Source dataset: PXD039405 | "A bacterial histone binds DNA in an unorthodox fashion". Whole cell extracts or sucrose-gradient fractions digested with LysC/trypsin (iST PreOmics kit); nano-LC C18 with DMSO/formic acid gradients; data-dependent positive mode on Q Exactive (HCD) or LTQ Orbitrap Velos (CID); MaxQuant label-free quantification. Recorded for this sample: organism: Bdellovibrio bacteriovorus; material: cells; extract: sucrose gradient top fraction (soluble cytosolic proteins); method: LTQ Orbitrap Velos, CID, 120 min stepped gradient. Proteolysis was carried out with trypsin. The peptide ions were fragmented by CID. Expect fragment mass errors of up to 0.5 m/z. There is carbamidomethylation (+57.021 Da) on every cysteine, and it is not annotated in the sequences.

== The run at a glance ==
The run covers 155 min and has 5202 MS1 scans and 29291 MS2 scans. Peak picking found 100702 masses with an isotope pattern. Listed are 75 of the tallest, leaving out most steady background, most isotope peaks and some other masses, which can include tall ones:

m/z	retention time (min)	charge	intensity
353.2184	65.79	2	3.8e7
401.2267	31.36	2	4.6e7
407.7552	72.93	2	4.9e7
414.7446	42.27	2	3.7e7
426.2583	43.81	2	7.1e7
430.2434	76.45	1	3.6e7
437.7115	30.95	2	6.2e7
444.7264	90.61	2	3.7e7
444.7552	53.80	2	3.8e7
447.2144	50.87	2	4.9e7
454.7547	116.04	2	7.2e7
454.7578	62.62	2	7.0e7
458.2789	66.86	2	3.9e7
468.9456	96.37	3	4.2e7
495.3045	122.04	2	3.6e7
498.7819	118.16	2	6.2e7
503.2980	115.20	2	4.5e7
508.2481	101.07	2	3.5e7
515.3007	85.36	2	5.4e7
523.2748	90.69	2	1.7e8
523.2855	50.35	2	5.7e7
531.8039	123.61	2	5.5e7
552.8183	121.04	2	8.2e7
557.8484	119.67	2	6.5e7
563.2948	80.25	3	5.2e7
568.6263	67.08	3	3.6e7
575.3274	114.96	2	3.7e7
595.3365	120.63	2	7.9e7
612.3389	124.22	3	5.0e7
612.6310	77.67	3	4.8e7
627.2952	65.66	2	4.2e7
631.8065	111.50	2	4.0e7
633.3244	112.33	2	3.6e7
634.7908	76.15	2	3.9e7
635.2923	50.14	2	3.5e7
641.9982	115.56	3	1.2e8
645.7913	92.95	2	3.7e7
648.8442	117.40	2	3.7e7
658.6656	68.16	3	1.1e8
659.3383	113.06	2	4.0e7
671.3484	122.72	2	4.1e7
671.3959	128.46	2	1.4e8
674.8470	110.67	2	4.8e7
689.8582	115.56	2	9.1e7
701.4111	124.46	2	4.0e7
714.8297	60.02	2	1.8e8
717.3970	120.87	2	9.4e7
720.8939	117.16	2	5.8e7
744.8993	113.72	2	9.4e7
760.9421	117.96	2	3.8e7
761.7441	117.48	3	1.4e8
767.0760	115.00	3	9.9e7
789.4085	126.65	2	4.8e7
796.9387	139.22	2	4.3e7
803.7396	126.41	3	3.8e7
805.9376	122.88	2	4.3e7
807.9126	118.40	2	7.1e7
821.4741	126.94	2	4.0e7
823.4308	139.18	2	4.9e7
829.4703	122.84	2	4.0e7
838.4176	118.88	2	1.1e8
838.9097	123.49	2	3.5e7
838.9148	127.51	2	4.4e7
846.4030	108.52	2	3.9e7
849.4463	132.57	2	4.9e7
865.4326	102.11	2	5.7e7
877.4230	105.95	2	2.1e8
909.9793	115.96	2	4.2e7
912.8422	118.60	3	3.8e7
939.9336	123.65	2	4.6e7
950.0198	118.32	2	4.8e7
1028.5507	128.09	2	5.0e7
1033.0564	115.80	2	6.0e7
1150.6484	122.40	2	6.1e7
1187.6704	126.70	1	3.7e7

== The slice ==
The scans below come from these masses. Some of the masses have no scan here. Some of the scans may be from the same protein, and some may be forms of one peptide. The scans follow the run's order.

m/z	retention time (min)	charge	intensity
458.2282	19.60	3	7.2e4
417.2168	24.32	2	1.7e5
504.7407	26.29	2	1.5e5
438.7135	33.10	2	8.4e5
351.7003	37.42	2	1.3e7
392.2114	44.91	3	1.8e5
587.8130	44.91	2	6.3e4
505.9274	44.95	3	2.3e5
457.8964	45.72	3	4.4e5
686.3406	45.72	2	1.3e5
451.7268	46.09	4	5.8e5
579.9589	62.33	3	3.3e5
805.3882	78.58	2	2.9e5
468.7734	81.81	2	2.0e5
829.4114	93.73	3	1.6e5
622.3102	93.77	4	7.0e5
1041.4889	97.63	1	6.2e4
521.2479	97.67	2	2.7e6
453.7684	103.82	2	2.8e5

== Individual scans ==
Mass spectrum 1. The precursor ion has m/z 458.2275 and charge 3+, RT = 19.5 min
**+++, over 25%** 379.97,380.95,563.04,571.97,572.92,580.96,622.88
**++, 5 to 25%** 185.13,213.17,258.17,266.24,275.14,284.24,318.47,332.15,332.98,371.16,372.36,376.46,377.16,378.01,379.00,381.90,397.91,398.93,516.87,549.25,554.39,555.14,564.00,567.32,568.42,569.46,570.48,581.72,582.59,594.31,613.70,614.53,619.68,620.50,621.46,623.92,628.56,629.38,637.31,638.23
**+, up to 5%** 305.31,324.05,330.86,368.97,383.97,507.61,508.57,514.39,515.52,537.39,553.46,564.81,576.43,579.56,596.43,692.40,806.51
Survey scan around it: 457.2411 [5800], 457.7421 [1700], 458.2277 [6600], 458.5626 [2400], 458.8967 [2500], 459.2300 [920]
Putative peptide: none found

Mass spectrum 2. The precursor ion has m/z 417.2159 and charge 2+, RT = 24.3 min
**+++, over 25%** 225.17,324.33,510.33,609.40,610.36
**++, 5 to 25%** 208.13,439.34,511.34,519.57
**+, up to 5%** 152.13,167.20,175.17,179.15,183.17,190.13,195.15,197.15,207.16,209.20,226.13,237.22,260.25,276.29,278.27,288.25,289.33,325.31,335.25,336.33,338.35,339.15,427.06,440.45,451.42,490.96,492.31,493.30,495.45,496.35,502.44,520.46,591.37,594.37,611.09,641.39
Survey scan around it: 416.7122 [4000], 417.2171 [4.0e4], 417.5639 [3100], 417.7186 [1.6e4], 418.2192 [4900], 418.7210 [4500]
Putative peptide: SHVATYR
Confidence in the match: confident
Other contenders: nothing close
Protein: Alanine racemase (alr, Q6MIN0)
Explained peaks: a2 = 197.15, b2-H2O = 207.16, b2-NH3 = 208.13, b2 = 225.17, b3 = 324.33, y2 = 338.35, y3 = 439.34, y3 isotope = 440.45, y4 = 510.33, y4 isotope = 511.34, y5 = 609.40, y5 isotope = 610.36

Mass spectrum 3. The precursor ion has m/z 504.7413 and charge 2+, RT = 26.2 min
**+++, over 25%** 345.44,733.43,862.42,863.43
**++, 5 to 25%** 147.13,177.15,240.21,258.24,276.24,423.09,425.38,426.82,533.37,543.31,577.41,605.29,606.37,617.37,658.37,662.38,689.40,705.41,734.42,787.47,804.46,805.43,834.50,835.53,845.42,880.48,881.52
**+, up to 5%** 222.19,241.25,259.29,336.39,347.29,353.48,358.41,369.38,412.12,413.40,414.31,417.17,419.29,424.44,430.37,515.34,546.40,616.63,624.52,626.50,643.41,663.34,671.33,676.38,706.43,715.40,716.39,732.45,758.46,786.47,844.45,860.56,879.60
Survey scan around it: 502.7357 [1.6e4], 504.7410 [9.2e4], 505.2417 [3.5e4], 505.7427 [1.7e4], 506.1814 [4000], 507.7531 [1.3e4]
Putative peptide: GFDREGAEK
Confidence in the match: confident
Other contenders: nothing close
Protein: Alanine racemase (alr, Q6MIN0)
Explained peaks: y1 = 147.13, a2 = 177.15, y2-H2O or y5-H2O²⁺ = 258.24, y2 = 276.24, y6²⁺ = 345.44, y3 = 347.29, y5-H2O = 515.34, y5 = 533.37, b5 = 605.29, b5 isotope = 606.37, b6 = 662.38, b6 isotope = 663.34, y6-H2O = 671.33, y6 = 689.40, a7 = 705.41, b7-H2O = 715.40, b7-NH3 = 716.39, b7 = 733.43, b7 isotope = 734.42, y7-H2O = 786.47, y7-NH3 = 787.47, y7 = 804.46, y7 isotope = 805.43, a8 = 834.50, b8-H2O = 844.45, b8-NH3 = 845.42, b8 = 862.42, b8 isotope = 863.43

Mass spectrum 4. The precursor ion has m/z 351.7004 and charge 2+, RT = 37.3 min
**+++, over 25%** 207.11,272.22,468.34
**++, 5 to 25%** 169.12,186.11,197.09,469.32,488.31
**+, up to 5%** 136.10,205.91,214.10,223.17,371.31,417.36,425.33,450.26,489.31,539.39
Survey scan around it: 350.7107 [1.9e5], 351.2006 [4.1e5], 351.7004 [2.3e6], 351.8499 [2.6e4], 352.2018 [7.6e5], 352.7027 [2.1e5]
Putative peptide: unassigned

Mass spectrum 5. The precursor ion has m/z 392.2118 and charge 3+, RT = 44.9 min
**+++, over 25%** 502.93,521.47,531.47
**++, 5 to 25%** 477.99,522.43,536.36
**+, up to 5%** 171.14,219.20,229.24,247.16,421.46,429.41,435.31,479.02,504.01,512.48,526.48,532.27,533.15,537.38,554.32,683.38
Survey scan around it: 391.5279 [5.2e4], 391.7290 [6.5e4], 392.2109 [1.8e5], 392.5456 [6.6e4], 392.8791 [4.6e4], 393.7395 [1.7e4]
Putative peptide: LGFRPEEAQK
Confidence in the match: probable
Other contenders: nothing close
Protein: Alanine racemase (alr, Q6MIN0)
Explained peaks: y7²⁺ = 429.41, y8²⁺ = 502.93, y9²⁺ = 531.47

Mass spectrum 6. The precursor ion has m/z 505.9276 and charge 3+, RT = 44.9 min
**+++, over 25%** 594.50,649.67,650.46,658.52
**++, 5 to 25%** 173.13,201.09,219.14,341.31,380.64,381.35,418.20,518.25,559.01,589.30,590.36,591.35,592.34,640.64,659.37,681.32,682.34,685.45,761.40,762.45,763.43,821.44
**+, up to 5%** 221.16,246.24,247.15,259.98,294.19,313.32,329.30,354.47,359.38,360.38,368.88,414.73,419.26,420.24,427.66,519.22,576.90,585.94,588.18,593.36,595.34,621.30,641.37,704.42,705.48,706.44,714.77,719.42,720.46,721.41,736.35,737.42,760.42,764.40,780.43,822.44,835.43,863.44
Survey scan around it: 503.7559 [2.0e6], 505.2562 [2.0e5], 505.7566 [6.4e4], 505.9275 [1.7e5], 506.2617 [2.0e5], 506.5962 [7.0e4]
Putative peptide: SLQAHQAVYSHFK
Confidence in the match: confident
Other contenders: nothing close
Protein: D,D-heptose 1,7-bisphosphate phosphatase (hisB, Q6MJ42)
Explained peaks: a2 = 173.13, b2 = 201.09, y2 = 294.19, b3 = 329.30, y4 = 518.25, y9²⁺ = 559.01, y10²⁺ = 594.50, y11-H2O²⁺ or y11-NH3²⁺ = 649.67, y11²⁺ = 658.52, y5 = 681.32, y5 isotope = 682.34, b7 = 736.35, b7 isotope = 737.42, y6-H2O = 762.45, y6-NH3 = 763.43, y6-NH3 isotope = 764.40, y6 = 780.43, b8 = 835.43

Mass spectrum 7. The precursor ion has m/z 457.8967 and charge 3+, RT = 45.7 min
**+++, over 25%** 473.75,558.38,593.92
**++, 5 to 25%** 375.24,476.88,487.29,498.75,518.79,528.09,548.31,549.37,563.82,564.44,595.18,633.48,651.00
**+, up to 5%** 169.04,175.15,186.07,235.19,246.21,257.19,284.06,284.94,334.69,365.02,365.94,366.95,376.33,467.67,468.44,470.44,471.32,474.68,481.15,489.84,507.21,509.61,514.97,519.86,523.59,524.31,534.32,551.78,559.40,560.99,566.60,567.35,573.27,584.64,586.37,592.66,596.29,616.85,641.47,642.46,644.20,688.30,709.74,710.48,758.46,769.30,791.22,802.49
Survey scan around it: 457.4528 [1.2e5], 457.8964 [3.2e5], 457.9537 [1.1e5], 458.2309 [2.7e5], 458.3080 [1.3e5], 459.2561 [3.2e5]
Putative peptide: ANAYGHGDVQLAR
Confidence in the match: confident
Other contenders: nothing close
Protein: Alanine racemase (alr, Q6MIN0)
Explained peaks: y1 = 175.15, b2 = 186.07, y2 = 246.21, b3 = 257.19, y9²⁺ = 476.88, y4 = 487.29, y10²⁺ = 558.38, y5 = 586.37, y11²⁺ = 593.92, y12²⁺ = 651.00, y7 = 758.46

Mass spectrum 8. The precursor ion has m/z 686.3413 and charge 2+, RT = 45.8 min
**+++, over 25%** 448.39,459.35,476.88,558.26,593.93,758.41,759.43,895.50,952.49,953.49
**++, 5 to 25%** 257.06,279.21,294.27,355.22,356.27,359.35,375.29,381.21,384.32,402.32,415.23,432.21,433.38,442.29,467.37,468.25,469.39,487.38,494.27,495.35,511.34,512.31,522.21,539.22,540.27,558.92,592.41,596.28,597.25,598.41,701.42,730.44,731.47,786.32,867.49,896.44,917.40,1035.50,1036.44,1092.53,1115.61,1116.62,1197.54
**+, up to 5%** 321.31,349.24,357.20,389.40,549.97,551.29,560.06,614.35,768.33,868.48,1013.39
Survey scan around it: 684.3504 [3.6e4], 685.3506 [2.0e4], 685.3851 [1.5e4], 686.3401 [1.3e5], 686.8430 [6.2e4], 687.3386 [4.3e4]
The same neutral mass as scan 7, in a different charge state and at about the same time. Shared peaks include scan 7's b3, y4, y7, y9²⁺, y10²⁺ and y11²⁺.
Putative peptide: ANAYGHGDVQLAR
Confidence in the match: confident
Other contenders: nothing close
Protein: Alanine racemase (alr, Q6MIN0)
Explained peaks: b3 = 257.06, y3 = 359.35, b4-H2O = 402.32, y8²⁺ = 448.39, b5-H2O = 459.35, y9²⁺ = 476.88, y4 = 487.38, y10²⁺ = 558.26, y11²⁺ = 593.93, b6-H2O = 596.28, b6-NH3 = 597.25, b6-NH3 isotope = 598.41, b6 = 614.35, y6 = 701.42, y7 = 758.41, y7 isotope = 759.43, b8-H2O = 768.33, b8 = 786.32, b9-H2O = 867.49, y8 = 895.50, y8 isotope = 896.44, y9 = 952.49, y9 isotope = 953.49, b10 = 1013.39, y10 = 1115.61, y10 isotope = 1116.62, b12 = 1197.54

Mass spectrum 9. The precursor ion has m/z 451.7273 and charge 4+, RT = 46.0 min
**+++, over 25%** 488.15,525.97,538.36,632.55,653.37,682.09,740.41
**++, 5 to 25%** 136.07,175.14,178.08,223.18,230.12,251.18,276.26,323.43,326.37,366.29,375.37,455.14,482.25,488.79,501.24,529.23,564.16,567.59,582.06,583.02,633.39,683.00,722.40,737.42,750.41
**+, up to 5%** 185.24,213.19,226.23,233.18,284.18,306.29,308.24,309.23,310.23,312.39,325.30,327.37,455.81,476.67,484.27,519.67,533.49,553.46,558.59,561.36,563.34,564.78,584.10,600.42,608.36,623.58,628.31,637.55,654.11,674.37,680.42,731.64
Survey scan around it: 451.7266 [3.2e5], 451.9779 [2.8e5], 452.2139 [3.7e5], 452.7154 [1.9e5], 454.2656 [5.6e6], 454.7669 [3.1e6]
Putative peptide: unassigned

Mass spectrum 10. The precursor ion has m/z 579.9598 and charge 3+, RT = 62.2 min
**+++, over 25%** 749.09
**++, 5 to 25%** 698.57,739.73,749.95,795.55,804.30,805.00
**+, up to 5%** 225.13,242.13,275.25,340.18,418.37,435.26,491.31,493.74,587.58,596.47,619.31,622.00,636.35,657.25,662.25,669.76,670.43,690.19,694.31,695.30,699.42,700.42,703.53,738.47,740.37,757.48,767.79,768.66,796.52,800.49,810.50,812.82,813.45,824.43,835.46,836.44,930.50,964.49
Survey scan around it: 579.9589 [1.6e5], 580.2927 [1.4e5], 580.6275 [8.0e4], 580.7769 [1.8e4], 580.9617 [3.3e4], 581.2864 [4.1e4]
Putative peptide: LQTGFQVETDQTDKK
Confidence in the match: confident
Other contenders: nothing close
Protein: Flagellar motor switch protein FliM (fliM, Q6MI46)
Explained peaks: b2 = 242.13, y2 = 275.25, y7²⁺ = 418.37, y10²⁺ = 596.47, y11²⁺ = 669.76, y12²⁺ = 698.57, y13²⁺ = 749.09, y14-H2O²⁺ or y14-NH3²⁺ = 804.30, y14²⁺ = 812.82, y7 = 835.46, y7 isotope = 836.44

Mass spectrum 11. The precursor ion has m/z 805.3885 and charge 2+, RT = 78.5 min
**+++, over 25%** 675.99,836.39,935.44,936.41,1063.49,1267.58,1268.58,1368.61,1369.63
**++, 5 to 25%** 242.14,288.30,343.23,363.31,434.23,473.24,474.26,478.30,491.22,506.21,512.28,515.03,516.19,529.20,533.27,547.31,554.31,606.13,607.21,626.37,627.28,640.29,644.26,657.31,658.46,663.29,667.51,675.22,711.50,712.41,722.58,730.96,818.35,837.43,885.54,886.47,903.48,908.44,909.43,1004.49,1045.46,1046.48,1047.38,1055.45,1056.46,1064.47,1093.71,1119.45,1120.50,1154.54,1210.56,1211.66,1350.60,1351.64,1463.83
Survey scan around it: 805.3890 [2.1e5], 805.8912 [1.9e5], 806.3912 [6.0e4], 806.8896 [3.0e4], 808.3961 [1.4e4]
Putative peptide: LQTGFQVETDQTDK
Confidence in the match: confident
Other contenders: nothing close
Protein: Flagellar motor switch protein FliM (fliM, Q6MI46)
Explained peaks: b2 = 242.14, b3 = 343.23, y3 = 363.31, y4-H2O = 473.24, y4-NH3 = 474.26, y4 = 491.22, b5-H2O = 529.20, b5 = 547.31, y5 or y10²⁺ = 606.13, b6-H2O = 657.31, b6-NH3 = 658.46, b6 = 675.22, y12-H2O²⁺ = 675.99, y7-H2O = 818.35, y7 = 836.39, y7 isotope = 837.43, b8 = 903.48, y8 = 935.44, y8 isotope = 936.41, b9 = 1004.49, y9-H2O = 1045.46, y9-NH3 = 1046.48, y9-NH3 isotope = 1047.38, y9 = 1063.49, y9 isotope = 1064.47, b10 = 1119.45, b10 isotope = 1120.50, y10 = 1210.56, y10 isotope = 1211.66, y11 = 1267.58, y11 isotope = 1268.58, y12-H2O = 1350.60, y12 = 1368.61, y12 isotope = 1369.63, b13 = 1463.83

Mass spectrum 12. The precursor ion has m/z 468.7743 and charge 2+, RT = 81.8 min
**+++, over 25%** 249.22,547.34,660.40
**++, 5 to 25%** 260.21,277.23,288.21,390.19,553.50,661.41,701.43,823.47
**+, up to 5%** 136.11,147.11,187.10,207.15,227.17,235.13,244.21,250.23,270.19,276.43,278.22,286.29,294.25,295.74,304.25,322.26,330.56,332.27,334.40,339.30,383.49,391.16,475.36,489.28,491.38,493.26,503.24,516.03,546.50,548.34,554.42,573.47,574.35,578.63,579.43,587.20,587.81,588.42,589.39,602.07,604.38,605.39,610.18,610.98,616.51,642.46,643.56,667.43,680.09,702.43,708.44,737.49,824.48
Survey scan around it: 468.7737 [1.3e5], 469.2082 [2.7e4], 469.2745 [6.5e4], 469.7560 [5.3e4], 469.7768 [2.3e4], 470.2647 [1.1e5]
Putative peptide: LYLLASEK
Confidence in the match: confident
Other contenders: nothing close
Protein: D,D-heptose 1,7-bisphosphate phosphatase (hisB, Q6MJ42)
Explained peaks: Imm-Y = 136.11, a2 = 249.22, b2 = 277.23, b3 = 390.19, b3 isotope = 391.16, b4 = 503.24, y5 = 547.34, y5 isotope = 548.34, y6 = 660.40, b6 = 661.41, y7 = 823.47, y7 isotope = 824.48

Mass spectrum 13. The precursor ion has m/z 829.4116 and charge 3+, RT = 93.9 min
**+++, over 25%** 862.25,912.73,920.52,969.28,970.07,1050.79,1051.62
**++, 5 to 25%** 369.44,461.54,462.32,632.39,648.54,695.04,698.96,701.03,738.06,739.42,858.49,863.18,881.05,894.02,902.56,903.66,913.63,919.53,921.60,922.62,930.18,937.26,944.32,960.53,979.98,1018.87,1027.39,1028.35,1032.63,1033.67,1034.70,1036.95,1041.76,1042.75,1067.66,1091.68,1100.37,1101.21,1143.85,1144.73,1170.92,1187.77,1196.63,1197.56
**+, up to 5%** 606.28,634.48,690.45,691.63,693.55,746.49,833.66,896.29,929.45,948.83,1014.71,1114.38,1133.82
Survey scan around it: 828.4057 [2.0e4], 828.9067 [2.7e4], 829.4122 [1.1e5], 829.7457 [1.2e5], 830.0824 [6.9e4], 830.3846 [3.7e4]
Putative peptide: LSSVYLTGTM[Oxidation]HDEDSPNHLILK
Confidence in the match: confident
Other contenders: nothing close
Protein: Electron transfer flavoprotein-ubiquinone oxidoreductase (etf-QO, Q6MPB3)
Explained peaks: b7-H2O = 746.49, y14²⁺ = 833.66, y15²⁺ = 862.25, y16-H2O²⁺ or y8-H2O = 903.66, y16²⁺ = 912.73, y17²⁺ = 969.28, y18²⁺ = 1050.79, y19²⁺ = 1100.37, y20²⁺ = 1143.85

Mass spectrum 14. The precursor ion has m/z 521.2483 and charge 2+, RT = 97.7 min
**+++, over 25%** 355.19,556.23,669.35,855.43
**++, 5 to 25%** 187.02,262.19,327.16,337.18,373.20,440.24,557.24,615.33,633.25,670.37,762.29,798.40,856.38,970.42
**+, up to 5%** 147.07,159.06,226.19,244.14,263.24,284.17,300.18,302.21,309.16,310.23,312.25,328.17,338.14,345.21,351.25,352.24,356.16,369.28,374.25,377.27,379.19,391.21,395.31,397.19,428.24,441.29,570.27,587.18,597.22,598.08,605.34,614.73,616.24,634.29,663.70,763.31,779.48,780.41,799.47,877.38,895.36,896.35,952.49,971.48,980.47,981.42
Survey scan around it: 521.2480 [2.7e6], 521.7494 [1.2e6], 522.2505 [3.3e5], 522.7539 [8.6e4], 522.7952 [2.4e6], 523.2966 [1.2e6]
Putative peptide: ADGELFFDK
Confidence in the match: confident
Other contenders: nothing close
Protein: Electron transfer flavoprotein-ubiquinone oxidoreductase (etf-QO, Q6MPB3)
Explained peaks: y1 = 147.07, a2 = 159.06, b2 = 187.02, b3-H2O = 226.19, y2 = 262.19, a4 = 345.21, b4-H2O = 355.19, b4-H2O isotope = 356.16, b4 = 373.20, b4 isotope = 374.25, y3-H2O = 391.21, y7²⁺ = 428.24, y4 = 556.23, y4 isotope = 557.24, b6-H2O = 615.33, b6-H2O isotope = 616.24, b6 = 633.25, b6 isotope = 634.29, y5 = 669.35, y5 isotope = 670.37, b7-H2O = 762.29, b7-H2O isotope = 763.31, y6 = 798.40, y6 isotope = 799.47, y7 = 855.43, y7 isotope = 856.38, b8-H2O = 877.38, b8 = 895.36, b8 isotope = 896.35, y8 = 970.42, y8 isotope = 971.48

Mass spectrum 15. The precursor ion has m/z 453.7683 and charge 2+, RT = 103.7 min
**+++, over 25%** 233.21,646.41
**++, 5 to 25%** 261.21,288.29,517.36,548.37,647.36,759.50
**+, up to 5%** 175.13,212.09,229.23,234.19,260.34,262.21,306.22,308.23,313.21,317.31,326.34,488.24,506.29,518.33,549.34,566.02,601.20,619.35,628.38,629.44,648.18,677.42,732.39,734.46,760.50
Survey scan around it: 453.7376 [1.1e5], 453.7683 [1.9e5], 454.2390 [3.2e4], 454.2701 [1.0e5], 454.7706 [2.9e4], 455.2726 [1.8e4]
Putative peptide: FLESLGIK
Confidence in the match: confident
Other contenders: nothing close
Protein: Alanine racemase (alr, Q6MIN0)
Explained peaks: a2 = 233.21, b2 = 261.21, y5 = 517.36, y5 isotope = 518.33, y6-H2O = 628.38, y6 = 646.41, y7 = 759.50, b7 = 760.50

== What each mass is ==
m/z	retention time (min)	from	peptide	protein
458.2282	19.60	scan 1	unknown	-
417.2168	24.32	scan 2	SHVATYR	alr
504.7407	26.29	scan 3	GFDREGAEK	alr
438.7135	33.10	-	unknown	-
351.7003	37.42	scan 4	unknown	-
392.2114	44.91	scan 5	LGFRPEEAQK	alr
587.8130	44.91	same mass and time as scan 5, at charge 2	LGFRPEEAQK	alr
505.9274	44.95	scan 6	SLQAHQAVYSHFK	hisB
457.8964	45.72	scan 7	ANAYGHGDVQLAR	alr
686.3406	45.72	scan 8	ANAYGHGDVQLAR	alr
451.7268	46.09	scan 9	unknown	-
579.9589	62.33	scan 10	LQTGFQVETDQTDKK	fliM
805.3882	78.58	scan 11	LQTGFQVETDQTDK	fliM
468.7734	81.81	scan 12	LYLLASEK	hisB
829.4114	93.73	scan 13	LSSVYLTGTM[Oxidation]HDEDSPNHLILK	etf-QO
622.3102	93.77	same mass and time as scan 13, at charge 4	LSSVYLTGTM[Oxidation]HDEDSPNHLILK	etf-QO
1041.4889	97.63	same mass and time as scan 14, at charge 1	ADGELFFDK	etf-QO
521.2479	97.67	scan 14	ADGELFFDK	etf-QO
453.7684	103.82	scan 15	FLESLGIK	alr

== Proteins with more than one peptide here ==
- Scans 2, 3, 5, 7, 8 and 15: 5 peptides of Alanine racemase (alr, Q6MIN0). These scans cover residues 39-59, 86-94, 134-143 and 258-264 of its 402 residues.
- Scans 6 and 12: 2 peptides of D,D-heptose 1,7-bisphosphate phosphatase (hisB, Q6MJ42). These scans cover residues 289-296 and 303-315 of its 327 residues.
- Scans 10 and 11: 2 peptides of Flagellar motor switch protein FliM (fliM, Q6MI46). These scans cover residues 238-252 of its 333 residues.
- Scans 13 and 14: 2 peptides of Electron transfer flavoprotein-ubiquinone oxidoreductase (etf-QO, Q6MPB3). These scans cover residues 470-500 of its 578 residues.